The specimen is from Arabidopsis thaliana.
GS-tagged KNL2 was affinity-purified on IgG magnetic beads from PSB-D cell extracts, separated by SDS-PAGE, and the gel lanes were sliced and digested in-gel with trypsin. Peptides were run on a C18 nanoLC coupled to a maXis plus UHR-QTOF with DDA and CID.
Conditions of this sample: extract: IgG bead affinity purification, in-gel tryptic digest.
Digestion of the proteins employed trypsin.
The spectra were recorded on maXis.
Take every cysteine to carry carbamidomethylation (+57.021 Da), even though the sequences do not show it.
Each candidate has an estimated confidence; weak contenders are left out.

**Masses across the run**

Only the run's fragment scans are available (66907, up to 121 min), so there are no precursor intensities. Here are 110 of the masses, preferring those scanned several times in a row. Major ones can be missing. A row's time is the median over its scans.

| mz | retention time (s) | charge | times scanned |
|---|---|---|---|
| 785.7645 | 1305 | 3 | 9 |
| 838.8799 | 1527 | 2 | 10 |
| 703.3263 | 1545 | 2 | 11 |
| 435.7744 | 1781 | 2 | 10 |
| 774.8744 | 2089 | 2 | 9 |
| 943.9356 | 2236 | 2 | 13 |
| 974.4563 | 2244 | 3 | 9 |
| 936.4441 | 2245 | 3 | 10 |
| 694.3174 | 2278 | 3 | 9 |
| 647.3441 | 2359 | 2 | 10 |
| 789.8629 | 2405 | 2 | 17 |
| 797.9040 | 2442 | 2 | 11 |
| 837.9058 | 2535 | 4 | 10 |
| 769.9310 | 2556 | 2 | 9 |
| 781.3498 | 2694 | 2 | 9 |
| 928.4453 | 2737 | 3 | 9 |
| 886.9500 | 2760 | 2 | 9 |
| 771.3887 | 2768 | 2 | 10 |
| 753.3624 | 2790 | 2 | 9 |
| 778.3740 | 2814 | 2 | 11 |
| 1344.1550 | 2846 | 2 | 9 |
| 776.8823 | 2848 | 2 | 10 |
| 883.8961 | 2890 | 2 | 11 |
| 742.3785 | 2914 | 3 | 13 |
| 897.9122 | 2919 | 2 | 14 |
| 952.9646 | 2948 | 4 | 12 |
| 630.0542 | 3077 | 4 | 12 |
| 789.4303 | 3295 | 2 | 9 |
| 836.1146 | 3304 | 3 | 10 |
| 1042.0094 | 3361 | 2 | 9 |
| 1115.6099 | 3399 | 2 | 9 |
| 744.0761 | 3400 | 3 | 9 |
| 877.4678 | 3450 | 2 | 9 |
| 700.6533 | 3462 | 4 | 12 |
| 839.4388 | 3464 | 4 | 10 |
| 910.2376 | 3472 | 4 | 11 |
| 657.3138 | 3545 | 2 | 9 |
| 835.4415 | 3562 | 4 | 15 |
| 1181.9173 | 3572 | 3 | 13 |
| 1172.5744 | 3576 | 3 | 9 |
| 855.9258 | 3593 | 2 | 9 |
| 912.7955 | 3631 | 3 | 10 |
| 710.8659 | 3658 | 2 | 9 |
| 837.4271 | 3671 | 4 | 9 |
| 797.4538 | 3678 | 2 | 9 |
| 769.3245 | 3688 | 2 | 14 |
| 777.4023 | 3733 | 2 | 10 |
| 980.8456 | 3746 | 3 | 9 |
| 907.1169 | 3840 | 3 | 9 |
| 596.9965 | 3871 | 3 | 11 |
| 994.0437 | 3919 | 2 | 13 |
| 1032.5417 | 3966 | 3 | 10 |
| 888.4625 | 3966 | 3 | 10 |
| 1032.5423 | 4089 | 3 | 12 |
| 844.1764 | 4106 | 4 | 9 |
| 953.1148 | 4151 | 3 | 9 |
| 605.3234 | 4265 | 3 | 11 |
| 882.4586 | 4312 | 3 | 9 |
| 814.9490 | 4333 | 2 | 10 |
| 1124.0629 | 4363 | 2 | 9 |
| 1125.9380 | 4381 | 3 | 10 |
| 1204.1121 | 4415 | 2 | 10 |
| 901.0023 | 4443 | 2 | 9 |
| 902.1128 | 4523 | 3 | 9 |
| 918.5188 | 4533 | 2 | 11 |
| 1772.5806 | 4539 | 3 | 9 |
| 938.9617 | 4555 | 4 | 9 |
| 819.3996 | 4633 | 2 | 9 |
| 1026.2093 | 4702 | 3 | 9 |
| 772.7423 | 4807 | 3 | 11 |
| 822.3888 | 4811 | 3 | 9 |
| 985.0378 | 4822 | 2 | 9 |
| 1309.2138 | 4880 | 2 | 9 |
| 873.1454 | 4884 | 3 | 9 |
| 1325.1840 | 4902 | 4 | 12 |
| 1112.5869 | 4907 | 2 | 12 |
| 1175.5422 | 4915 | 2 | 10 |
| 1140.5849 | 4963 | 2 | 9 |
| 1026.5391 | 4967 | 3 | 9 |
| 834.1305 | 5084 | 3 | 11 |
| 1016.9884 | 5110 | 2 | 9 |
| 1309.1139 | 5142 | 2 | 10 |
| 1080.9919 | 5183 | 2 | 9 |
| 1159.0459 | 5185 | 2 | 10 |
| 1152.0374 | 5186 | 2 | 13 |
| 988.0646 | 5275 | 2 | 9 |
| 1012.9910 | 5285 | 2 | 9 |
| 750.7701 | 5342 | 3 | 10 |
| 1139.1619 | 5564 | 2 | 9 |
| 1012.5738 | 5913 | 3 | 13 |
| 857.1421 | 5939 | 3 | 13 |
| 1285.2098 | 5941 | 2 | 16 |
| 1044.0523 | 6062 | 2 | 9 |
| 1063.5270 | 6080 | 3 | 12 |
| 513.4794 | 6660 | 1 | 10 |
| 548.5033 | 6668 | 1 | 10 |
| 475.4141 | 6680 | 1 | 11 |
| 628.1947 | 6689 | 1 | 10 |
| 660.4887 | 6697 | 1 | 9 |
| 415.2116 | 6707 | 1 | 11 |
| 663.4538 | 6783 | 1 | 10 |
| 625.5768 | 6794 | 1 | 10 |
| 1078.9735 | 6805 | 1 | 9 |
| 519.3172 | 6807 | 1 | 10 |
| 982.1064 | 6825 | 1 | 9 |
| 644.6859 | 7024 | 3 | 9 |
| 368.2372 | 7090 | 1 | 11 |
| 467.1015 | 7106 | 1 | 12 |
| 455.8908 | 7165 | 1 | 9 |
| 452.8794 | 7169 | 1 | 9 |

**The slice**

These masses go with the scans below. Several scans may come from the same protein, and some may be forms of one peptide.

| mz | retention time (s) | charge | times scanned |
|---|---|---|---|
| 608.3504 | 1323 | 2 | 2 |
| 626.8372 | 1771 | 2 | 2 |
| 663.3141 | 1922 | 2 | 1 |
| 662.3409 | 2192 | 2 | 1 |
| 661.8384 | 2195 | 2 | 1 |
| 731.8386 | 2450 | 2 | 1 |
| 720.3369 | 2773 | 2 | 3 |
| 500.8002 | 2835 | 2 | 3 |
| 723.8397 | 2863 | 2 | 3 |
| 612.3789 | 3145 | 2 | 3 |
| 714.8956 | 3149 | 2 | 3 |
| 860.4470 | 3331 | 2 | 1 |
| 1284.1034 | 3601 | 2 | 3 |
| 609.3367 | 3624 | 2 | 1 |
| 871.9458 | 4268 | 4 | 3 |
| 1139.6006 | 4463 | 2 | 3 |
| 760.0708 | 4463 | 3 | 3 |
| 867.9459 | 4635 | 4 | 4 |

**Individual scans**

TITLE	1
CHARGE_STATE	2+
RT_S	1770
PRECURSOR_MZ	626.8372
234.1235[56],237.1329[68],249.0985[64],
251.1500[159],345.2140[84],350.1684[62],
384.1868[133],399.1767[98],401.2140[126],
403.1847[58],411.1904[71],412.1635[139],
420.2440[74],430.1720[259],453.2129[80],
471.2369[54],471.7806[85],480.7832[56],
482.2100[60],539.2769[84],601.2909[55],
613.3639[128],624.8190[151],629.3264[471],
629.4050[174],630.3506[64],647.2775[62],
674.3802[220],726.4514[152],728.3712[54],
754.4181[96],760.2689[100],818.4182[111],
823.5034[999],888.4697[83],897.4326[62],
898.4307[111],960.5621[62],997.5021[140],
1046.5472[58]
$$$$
Assigned peaks: 384.19 [y3-17], 401.21 [y3], 412.16 [b3-18], 430.17 [b3], 471.78 [y8-18^2], 480.78 [y8^2], 613.36 [y5], 726.45 [y6], 823.50 [y7], 960.56 [y8]
Top candidate: YEHPLLVPER 99%
Source protein: Uncharacterized protein (AXX17_At1g44360, A0A178WEH6)

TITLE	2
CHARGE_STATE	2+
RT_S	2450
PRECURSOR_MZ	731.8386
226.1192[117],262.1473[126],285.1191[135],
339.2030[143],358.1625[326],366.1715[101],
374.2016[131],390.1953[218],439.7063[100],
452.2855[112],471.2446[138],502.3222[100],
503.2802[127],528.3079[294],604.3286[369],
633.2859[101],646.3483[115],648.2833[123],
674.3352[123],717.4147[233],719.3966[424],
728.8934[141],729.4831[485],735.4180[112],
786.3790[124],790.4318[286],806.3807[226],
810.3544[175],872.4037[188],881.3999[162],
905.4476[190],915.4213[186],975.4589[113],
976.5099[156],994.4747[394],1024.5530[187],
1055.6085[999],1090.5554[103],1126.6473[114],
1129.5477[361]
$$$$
Assigned peaks: 786.38 [y6], 915.42 [y7], 1129.55 [y9]
Top candidate: WM(+15.99)TLENSQFYK 90%
Source protein: Uncharacterized protein (AXX17_At1g44360, A0A178WEH6)

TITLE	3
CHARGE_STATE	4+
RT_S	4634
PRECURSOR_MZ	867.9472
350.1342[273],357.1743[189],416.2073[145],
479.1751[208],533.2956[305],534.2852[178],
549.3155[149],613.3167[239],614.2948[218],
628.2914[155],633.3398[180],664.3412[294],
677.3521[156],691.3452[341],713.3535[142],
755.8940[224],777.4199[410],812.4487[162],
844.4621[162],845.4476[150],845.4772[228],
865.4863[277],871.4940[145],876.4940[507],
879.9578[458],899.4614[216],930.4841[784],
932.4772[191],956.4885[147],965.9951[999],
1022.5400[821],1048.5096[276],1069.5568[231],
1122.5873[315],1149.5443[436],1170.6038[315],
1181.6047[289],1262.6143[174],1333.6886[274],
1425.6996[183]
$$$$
Assigned peaks: 350.13 [internal-SFD], 479.18 [internal-SFDE], 533.30 [y5], 549.32 [b6], 613.32 [b12^2], 664.34 [b7], 713.35 [b14^2], 777.42 [b8], 876.49 [b9], 879.96 [y16^2], 930.48 [y17^2], 966.00 [y18^2], 1022.54 [y19^2], 1122.59 [y21^2], 1425.70 [b14]
Top candidate: AHAIGVDLVSFDEALATADFISLHMPLTPTTSK 90%
Source protein: D-3-phosphoglycerate dehydrogenase 1, chloroplastic (PGDH1, O49485)

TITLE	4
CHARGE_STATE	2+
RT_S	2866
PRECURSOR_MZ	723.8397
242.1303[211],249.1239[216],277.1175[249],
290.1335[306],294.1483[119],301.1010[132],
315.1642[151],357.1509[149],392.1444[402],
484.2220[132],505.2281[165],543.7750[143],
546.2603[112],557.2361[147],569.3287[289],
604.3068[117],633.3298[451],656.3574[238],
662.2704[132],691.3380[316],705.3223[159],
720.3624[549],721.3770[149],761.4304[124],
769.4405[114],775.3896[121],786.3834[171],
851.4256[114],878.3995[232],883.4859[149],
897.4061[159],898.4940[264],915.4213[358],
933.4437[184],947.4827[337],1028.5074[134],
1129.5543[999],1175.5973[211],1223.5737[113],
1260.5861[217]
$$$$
Against scan 2, this peptide measures about 16.00 Da lighter. Shared peaks include that scan's y6, y7 and y9.
Assigned peaks: 290.13 [a2], 786.38 [y6], 897.41 [y7-18], 915.42 [y7], 1028.51 [y8], 1129.55 [y9], 1260.59 [y10]
Top candidate: WMTLENSQFYK 99%
Source protein: Uncharacterized protein (AXX17_At1g44360, A0A178WEH6)

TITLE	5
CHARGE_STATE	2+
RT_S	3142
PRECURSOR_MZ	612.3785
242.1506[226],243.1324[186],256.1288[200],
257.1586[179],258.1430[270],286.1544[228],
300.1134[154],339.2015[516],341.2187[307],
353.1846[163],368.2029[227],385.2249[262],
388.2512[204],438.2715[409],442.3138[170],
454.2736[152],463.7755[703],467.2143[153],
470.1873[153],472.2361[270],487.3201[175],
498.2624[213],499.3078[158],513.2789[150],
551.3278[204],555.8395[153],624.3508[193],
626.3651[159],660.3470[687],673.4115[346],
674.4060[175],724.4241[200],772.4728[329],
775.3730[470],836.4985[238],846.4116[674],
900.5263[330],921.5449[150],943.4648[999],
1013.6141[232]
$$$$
Assigned peaks: 257.16 [y2-18], 258.14 [y2-17], 339.20 [internal-PLQ], 341.22 [internal-LQV], 385.22 [internal-VWV], 388.25 [y3], 438.27 [internal-PLQV], 487.32 [y4], 513.28 [internal-QVWV], 555.84 [y9^2], 624.35 [internal-PLQVW], 673.41 [y5], 772.47 [y6], 836.50 [b7], 900.53 [y7], 1013.61 [y8]
Top candidate: IPLQVWVIQK 99%
Source protein: Uncharacterized protein (AXX17_At1g44360, A0A178WEH6)

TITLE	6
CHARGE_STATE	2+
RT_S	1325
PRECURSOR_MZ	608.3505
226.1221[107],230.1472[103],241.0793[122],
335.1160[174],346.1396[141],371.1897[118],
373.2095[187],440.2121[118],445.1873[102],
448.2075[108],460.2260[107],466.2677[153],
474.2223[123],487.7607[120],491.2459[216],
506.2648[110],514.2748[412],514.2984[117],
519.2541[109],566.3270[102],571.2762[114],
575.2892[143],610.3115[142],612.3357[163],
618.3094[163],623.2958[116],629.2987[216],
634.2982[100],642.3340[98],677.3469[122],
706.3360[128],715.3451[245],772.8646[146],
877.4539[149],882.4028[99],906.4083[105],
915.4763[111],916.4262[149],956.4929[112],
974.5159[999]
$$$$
Assigned peaks: 474.22 [y4-17], 487.76 [y9^2], 491.25 [y4], 612.34 [internal-PSLSVQ], 677.35 [y6], 877.45 [y8], 974.52 [y9]
Top candidate: IKPSLSVQTDK 85%
Source protein: Uncharacterized protein (AXX17_At1g44360, A0A178WEH6)

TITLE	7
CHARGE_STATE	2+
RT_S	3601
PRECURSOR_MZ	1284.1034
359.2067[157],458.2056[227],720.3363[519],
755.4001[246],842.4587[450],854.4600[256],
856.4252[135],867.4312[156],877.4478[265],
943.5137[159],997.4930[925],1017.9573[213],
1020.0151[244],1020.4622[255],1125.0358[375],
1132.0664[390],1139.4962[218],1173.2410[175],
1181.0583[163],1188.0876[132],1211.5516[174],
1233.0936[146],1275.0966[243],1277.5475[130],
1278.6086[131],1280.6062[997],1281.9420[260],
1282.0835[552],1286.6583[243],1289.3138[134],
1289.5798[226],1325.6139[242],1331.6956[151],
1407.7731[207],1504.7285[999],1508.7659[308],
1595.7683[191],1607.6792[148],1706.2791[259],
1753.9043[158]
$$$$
Assigned peaks: 755.40 [b7], 842.46 [y7], 854.46 [b8], 943.51 [y8], 1275.10 [precursor-18^2], 1607.68 [b14-17]
Top candidate: LLEDVANVDCSYNMTPEELNIK 60%
Source protein: D-3-phosphoglycerate dehydrogenase 1, chloroplastic (PGDH1, O49485), if the peptide is right

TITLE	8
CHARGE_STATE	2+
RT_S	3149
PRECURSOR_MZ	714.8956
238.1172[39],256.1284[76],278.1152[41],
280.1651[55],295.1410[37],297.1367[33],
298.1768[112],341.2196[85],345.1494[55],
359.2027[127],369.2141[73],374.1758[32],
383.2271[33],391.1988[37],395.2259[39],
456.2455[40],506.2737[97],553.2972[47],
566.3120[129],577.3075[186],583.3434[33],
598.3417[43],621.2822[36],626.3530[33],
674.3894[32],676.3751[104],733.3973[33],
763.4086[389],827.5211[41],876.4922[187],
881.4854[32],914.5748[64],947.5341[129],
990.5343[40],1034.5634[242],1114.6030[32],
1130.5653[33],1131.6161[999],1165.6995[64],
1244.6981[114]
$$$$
Assigned peaks: 238.12 [internal-PSA-18], 256.13 [internal-PSA], 280.17 [b3-18], 298.18 [b3], 359.20 [y3], 369.21 [internal-LPSA], 395.23 [b4], 456.25 [internal-PSAIS], 506.27 [y4], 553.30 [b6], 566.31 [y11^2], 577.31 [y5], 676.38 [y6], 763.41 [y7], 876.49 [y8], 947.53 [y9], 1034.56 [y10], 1131.62 [y11], 1244.70 [y12]
Top candidate: SPLPSAISVAFPSR 99%
Source protein: D-3-phosphoglycerate dehydrogenase 1, chloroplastic (PGDH1, O49485)

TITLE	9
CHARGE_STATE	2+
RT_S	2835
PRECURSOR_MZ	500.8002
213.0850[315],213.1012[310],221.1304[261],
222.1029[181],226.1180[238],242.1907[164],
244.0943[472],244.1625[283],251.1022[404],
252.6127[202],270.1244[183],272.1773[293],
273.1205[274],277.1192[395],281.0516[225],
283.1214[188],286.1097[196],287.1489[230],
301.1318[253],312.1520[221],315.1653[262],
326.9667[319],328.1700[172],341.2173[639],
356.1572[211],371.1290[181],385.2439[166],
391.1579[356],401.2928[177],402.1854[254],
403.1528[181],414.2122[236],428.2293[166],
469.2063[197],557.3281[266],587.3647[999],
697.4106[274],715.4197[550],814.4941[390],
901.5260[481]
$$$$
Assigned peaks: 315.17 [internal-SVQ], 401.29 [y3], 414.21 [internal-VQW], 428.23 [internal-QWI], 587.36 [y4], 715.42 [y5], 814.49 [y6], 901.53 [y7]
Top candidate: VSVQWILR 99%
Source protein: Uncharacterized protein (AXX17_At1g44360, A0A178WEH6)

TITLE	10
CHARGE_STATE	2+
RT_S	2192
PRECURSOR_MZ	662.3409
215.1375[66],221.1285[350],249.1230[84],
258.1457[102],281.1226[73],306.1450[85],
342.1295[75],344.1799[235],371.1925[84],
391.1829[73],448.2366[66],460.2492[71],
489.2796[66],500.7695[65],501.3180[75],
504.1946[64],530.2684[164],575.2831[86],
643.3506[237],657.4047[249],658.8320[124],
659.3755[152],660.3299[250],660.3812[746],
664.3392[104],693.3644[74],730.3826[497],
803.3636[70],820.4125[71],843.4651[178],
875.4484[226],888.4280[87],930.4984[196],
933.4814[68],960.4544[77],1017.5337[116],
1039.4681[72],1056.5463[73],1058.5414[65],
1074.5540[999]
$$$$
Assigned peaks: 221.13 [a2], 249.12 [b2], 306.15 [b3], 530.27 [y5], 575.28 [b6-18], 643.35 [y6], 730.38 [y7], 843.47 [y8], 930.50 [y9], 1017.53 [y10], 1056.55 [y11-18], 1074.55 [y11]
Top candidate: TFGSSLSLNSGPR selected as M+1 99%
Source protein: Uncharacterized protein (AXX17_At1g44360, A0A178WEH6)

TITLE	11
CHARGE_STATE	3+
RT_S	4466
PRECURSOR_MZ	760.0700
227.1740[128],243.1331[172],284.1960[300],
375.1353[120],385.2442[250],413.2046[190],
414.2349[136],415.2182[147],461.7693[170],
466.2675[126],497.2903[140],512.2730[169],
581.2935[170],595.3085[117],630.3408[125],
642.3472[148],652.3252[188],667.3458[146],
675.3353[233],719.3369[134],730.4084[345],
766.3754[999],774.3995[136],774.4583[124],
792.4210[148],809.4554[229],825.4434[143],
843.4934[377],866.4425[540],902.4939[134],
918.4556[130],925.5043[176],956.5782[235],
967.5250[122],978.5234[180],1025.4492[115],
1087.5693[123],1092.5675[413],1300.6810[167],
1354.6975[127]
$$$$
Assigned peaks: 284.20 [b3], 413.20 [internal-PISD], 415.22 [internal-ISDV], 466.27 [y4], 512.27 [internal-PISDV], 581.29 [y5], 652.33 [y6], 675.34 [internal-PISDVY], 766.38 [y7], 825.44 [b8], 978.52 [y9], 1087.57 [b10], 1092.57 [y10], 1300.68 [b12], 1354.70 [y12]
Top candidate: GIIEPISDVYVNLVNADFTAK 99%
Source protein: D-3-phosphoglycerate dehydrogenase 1, chloroplastic (PGDH1, O49485)
Probably mixed in: QLINSGPVIASQLLLVDEVIR, charge 3, m/z 759.78; its peaks: 730.41 [y6], 809.46 [b8], 843.49 [y7], 956.58 [y8]

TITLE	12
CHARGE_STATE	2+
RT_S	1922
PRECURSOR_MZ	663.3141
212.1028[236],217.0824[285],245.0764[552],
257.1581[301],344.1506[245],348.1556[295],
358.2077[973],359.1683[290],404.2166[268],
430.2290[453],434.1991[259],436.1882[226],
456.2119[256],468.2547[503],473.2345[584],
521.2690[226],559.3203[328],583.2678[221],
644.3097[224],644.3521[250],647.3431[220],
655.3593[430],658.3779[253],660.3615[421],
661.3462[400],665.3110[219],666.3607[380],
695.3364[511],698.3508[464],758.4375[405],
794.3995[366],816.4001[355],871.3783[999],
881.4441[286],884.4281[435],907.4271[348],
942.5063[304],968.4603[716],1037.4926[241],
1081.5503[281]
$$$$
Assigned peaks: 217.08 [a2], 245.08 [b2], 348.16 [internal-SYP], 358.21 [y3], 521.27 [y4], 695.34 [y6], 794.40 [y7], 881.44 [y8], 968.46 [y9], 1081.55 [y10]
Top candidate: DEISSVSSYPNK 99%
Source protein: Uncharacterized protein (AXX17_At1g44360, A0A178WEH6)

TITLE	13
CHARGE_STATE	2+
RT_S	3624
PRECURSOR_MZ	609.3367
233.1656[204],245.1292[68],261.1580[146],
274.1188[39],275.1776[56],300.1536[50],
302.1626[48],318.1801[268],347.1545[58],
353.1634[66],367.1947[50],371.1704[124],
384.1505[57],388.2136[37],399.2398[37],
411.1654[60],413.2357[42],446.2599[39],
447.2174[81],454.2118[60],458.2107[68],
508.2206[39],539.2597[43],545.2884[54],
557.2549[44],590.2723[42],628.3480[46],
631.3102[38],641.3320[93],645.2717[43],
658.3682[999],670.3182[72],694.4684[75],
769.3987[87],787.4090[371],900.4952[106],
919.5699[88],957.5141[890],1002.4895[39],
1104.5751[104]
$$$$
Assigned peaks: 233.17 [a2], 261.16 [b2], 274.12 [internal-SW], 300.15 [internal-GLE], 318.18 [b3], 353.16 [internal-PSW-18], 371.17 [internal-PSW], 641.33 [y5-17], 658.37 [y5], 769.40 [y6-18], 787.41 [y6], 900.50 [y7], 957.51 [y8], 1104.58 [y9]
Top candidate: LFGLEPSWIR 99%
Source protein: Uncharacterized protein (AXX17_At1g44360, A0A178WEH6)

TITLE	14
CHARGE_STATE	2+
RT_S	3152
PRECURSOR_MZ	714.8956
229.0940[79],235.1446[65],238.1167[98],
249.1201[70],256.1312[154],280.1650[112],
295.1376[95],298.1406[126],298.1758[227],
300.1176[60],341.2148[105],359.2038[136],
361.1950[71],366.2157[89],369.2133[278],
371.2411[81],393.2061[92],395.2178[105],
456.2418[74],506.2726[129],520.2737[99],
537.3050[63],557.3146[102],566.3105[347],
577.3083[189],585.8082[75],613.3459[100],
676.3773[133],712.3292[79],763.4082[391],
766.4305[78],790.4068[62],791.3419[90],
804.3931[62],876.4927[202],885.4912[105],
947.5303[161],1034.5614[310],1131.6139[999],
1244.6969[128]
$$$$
The same precursor as scan 8 and at about the same time. Recurring here: scan 8's y6, y7, y8, y9, y10, y11, y11^2 and y12.
Assigned peaks: 238.12 [internal-PSA-18], 256.13 [internal-PSA], 280.17 [b3-18], 298.18 [b3], 359.20 [y3], 369.21 [internal-LPSA], 456.24 [internal-PSAIS], 506.27 [y4], 566.31 [y11^2], 577.31 [y5], 676.38 [y6], 763.41 [y7], 876.49 [y8], 947.53 [y9], 1034.56 [y10], 1131.61 [y11], 1244.70 [y12]
Top candidate: SPLPSAISVAFPSR 99%
Source protein: D-3-phosphoglycerate dehydrogenase 1, chloroplastic (PGDH1, O49485)

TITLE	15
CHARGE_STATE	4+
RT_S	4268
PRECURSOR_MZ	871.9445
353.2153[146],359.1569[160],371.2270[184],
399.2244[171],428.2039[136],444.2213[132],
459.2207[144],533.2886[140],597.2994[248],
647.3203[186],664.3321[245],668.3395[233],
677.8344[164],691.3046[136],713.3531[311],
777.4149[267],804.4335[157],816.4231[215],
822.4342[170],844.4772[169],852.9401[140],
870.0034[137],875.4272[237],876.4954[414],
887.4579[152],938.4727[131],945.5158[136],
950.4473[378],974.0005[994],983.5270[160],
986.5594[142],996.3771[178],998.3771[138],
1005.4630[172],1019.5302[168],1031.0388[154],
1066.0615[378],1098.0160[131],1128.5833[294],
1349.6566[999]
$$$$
Compared with scan 3, this peptide measures about 15.99 Da heavier. Shared peaks include scan 3's b7, b8, b9, b14^2 and y5. Shifted by that mass, divided by the ion's charge: that scan's y17^2 to 938.47, y18^2 to 974.00.
Assigned peaks: 359.16 [internal-ATAD], 533.29 [y5], 664.33 [b7], 677.83 [b13^2], 713.35 [b14^2], 777.41 [b8], 844.48 [y8], 876.50 [b9], 938.47 [y17^2], 945.52 [b10-18], 974.00 [y18^2], 1066.06 [y20^2], 1128.58 [y10]
Top candidate: AHAIGVDLVSFDEALATADFISLHM(+15.99)PLTPTTSK 90%
Source protein: D-3-phosphoglycerate dehydrogenase 1, chloroplastic (PGDH1, O49485)

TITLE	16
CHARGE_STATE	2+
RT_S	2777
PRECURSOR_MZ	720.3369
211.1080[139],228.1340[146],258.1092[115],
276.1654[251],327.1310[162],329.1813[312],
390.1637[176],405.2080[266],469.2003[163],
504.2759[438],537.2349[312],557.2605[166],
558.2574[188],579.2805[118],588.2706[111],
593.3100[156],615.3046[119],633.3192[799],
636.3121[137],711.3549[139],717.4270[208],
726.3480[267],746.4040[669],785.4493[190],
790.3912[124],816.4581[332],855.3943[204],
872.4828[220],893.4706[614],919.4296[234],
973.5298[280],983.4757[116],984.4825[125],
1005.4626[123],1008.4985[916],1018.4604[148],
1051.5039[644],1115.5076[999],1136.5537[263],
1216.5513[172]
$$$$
Assigned peaks: 276.17 [y2], 405.21 [y3], 504.28 [y4], 615.30 [y5-18], 633.32 [y5], 746.40 [y6], 893.47 [y7], 1008.50 [y8], 1136.55 [y9]
Top candidate: DSTQDFIEVETR 99%
Source protein: Uncharacterized protein (AXX17_At1g44360, A0A178WEH6)

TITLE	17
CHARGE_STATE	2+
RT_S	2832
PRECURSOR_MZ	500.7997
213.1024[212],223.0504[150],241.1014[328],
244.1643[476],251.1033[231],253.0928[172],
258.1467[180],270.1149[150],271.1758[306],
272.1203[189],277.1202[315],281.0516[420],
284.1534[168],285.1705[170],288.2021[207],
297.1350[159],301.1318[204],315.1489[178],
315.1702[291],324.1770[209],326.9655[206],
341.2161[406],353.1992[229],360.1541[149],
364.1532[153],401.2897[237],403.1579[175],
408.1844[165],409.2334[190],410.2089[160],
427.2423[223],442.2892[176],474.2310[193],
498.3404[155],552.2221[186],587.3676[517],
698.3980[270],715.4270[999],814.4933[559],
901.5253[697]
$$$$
Same precursor as scan 9 and at about the same time. Shared peaks include that scan's y3, y4, y5, y6 and y7.
Assigned peaks: 271.18 [y2-17], 288.20 [y2], 401.29 [y3], 587.37 [y4], 698.40 [y5-17], 715.43 [y5], 814.49 [y6], 901.53 [y7]
Top candidate: VSVQWILR 99%
Source protein: Uncharacterized protein (AXX17_At1g44360, A0A178WEH6)

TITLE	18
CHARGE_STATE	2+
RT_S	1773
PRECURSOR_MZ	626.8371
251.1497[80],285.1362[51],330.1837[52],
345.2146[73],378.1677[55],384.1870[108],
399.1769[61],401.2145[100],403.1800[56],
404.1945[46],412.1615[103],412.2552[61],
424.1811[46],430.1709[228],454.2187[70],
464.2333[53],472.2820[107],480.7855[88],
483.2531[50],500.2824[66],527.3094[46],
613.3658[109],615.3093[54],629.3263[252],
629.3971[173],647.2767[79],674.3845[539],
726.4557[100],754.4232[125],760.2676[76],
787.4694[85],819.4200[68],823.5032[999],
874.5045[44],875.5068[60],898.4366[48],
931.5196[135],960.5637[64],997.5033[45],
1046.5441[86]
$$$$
The same precursor as scan 1 and at about the same time. Shared peaks include scan 1's b3, y3, y5, y6, y7, y8 and y8^2.
Assigned peaks: 384.19 [y3-17], 401.21 [y3], 412.16 [b3-18], 412.26 [y7^2], 430.17 [b3], 480.79 [y8^2], 483.25 [y4-17], 500.28 [y4], 613.37 [y5], 726.46 [y6], 823.50 [y7], 960.56 [y8]
Top candidate: YEHPLLVPER 99%
Source protein: Uncharacterized protein (AXX17_At1g44360, A0A178WEH6)

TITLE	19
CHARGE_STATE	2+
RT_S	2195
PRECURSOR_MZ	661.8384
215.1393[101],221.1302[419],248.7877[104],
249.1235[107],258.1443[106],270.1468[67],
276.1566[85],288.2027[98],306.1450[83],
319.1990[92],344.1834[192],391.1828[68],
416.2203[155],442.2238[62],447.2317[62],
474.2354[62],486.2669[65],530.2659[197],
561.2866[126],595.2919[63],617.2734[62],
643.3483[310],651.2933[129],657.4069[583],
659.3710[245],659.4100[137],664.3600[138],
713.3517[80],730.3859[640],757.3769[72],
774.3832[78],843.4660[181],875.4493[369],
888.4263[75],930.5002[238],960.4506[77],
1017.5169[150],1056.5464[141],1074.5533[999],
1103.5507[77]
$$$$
Assigned peaks: 221.13 [a2], 249.12 [b2], 306.15 [b3], 416.22 [y4], 530.27 [y5], 643.35 [y6], 713.35 [y7-17], 730.39 [y7], 843.47 [y8], 930.50 [y9], 1017.52 [y10], 1056.55 [y11-18], 1074.55 [y11]
Top candidate: TFGSSLSLNSGPR 99%
Source protein: Uncharacterized protein (AXX17_At1g44360, A0A178WEH6)

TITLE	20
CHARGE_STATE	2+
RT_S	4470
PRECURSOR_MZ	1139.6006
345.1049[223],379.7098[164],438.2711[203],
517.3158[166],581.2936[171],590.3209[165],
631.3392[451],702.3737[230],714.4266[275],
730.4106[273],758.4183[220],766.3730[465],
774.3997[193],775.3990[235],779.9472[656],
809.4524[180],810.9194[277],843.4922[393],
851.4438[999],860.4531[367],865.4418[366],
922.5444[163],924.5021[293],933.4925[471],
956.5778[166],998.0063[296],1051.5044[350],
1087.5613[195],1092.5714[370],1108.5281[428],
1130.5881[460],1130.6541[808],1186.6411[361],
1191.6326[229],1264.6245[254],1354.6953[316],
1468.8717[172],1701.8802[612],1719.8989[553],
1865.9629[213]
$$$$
The same neutral mass as scan 11, in a different charge state and at about the same time. The peaks in common include scan 11's b10, y5, y7, y10 and y12.
Assigned peaks: 581.29 [y5], 766.37 [y7], 865.44 [y8], 924.50 [b9], 933.49 [y17^2], 998.01 [y18^2], 1087.56 [b10], 1092.57 [y10], 1130.59 [precursor-18^2], 1186.64 [b11], 1191.63 [y11], 1354.70 [y12], 1865.96 [y17]
Top candidate: GIIEPISDVYVNLVNADFTAK 90%
Source protein: D-3-phosphoglycerate dehydrogenase 1, chloroplastic (PGDH1, O49485)
Probably mixed in: QLINSGPVIASQLLLVDEVIR, charge 2, m/z 1139.16; its peaks: 631.34 [y5], 730.41 [y6], 809.45 [b8], 843.49 [y7], 956.58 [y8], 1468.87 [y13]

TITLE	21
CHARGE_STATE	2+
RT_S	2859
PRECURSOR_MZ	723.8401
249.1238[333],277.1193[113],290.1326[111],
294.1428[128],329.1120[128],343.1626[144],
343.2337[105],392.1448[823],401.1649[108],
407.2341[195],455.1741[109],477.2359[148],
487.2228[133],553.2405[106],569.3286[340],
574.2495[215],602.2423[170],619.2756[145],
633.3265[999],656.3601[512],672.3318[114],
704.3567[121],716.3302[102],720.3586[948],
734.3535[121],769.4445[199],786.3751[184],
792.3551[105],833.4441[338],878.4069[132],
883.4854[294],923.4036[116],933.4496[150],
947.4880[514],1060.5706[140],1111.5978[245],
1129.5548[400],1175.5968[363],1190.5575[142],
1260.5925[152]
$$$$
The same precursor as scan 4 and at about the same time. Shared peaks include that scan's y6, y9 and y10.
Assigned peaks: 290.13 [a2], 401.16 [b3-18], 672.33 [y5], 786.38 [y6], 1129.55 [y9], 1260.59 [y10]
Top candidate: WMTLENSQFYK 90%
Source protein: Uncharacterized protein (AXX17_At1g44360, A0A178WEH6)

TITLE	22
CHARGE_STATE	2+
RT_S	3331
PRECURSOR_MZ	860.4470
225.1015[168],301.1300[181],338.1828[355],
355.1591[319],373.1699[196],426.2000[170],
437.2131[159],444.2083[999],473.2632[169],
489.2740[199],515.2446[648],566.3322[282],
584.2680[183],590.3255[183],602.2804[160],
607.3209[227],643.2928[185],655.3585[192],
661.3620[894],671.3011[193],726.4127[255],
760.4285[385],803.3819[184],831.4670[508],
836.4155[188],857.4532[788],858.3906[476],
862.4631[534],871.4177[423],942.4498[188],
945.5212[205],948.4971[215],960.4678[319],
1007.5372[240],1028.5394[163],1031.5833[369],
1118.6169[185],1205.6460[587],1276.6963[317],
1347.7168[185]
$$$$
Assigned peaks: 355.16 [b4-18], 373.17 [b4], 426.20 [b5-18], 444.21 [b5], 489.27 [y4], 515.24 [b6], 584.27 [b7-18], 590.33 [y5], 602.28 [b7], 661.36 [y6], 671.30 [b8-18], 760.43 [y7], 831.47 [y8], 871.42 [b10-18], 942.45 [b11-18], 960.47 [b11], 1031.58 [y10], 1118.62 [y11], 1205.65 [y12], 1276.70 [y13], 1347.72 [y14]
Top candidate: (+42.01)-SATAAASSSIAVATNSLR 99%
Source protein: D-3-phosphoglycerate dehydrogenase 1, chloroplastic (PGDH1, O49485)

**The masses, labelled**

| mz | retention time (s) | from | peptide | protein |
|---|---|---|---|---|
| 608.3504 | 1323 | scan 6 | IKPSLSVQTDK | Uncharacterized protein (A0A178WEH6) |
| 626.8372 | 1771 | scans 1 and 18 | YEHPLLVPER | Uncharacterized protein (A0A178WEH6) |
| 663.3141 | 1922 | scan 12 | DEISSVSSYPNK | Uncharacterized protein (A0A178WEH6) |
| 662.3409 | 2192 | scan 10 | TFGSSLSLNSGPR selected as M+1 | Uncharacterized protein (A0A178WEH6) |
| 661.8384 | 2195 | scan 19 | TFGSSLSLNSGPR | Uncharacterized protein (A0A178WEH6) |
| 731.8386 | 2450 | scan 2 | WM(+15.99)TLENSQFYK | Uncharacterized protein (A0A178WEH6) |
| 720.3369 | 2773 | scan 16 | DSTQDFIEVETR | Uncharacterized protein (A0A178WEH6) |
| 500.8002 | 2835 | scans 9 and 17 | VSVQWILR | Uncharacterized protein (A0A178WEH6) |
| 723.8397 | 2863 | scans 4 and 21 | WMTLENSQFYK | Uncharacterized protein (A0A178WEH6) |
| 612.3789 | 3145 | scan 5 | IPLQVWVIQK | Uncharacterized protein (A0A178WEH6) |
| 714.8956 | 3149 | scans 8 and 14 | SPLPSAISVAFPSR | PGDH1 |
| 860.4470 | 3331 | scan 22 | (+42.01)-SATAAASSSIAVATNSLR | PGDH1 |
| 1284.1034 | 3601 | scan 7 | LLEDVANVDCSYNMTPEELNIK (uncertain) | PGDH1, if the peptide is right |
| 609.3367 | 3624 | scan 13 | LFGLEPSWIR | Uncharacterized protein (A0A178WEH6) |
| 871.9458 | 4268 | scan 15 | AHAIGVDLVSFDEALATADFISLHM(+15.99)PLTPTTSK | PGDH1 |
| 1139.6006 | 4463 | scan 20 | GIIEPISDVYVNLVNADFTAK | PGDH1 |
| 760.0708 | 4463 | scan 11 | GIIEPISDVYVNLVNADFTAK | PGDH1 |
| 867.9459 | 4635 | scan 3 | AHAIGVDLVSFDEALATADFISLHMPLTPTTSK | PGDH1 |

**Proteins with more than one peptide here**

- Scans 1, 2, 4, 5, 6, 9, 10, 12, 13, 16, 17, 18, 19 and 21: 9 peptides of Uncharacterized protein (AXX17_At1g44360, A0A178WEH6). These scans cover residues 28-38, 158-190, 244-255, 261-273, 463-470, 485-494 and 522-531 of its 532 residues.
- Scans 3, 8, 11, 14, 15, 20 and 22: 4 peptides of D-3-phosphoglycerate dehydrogenase 1, chloroplastic (PGDH1, O49485). These scans cover residues 2-19, 27-40, 238-270 and 437-457 of its 603 residues. Scan 7 may belong here too.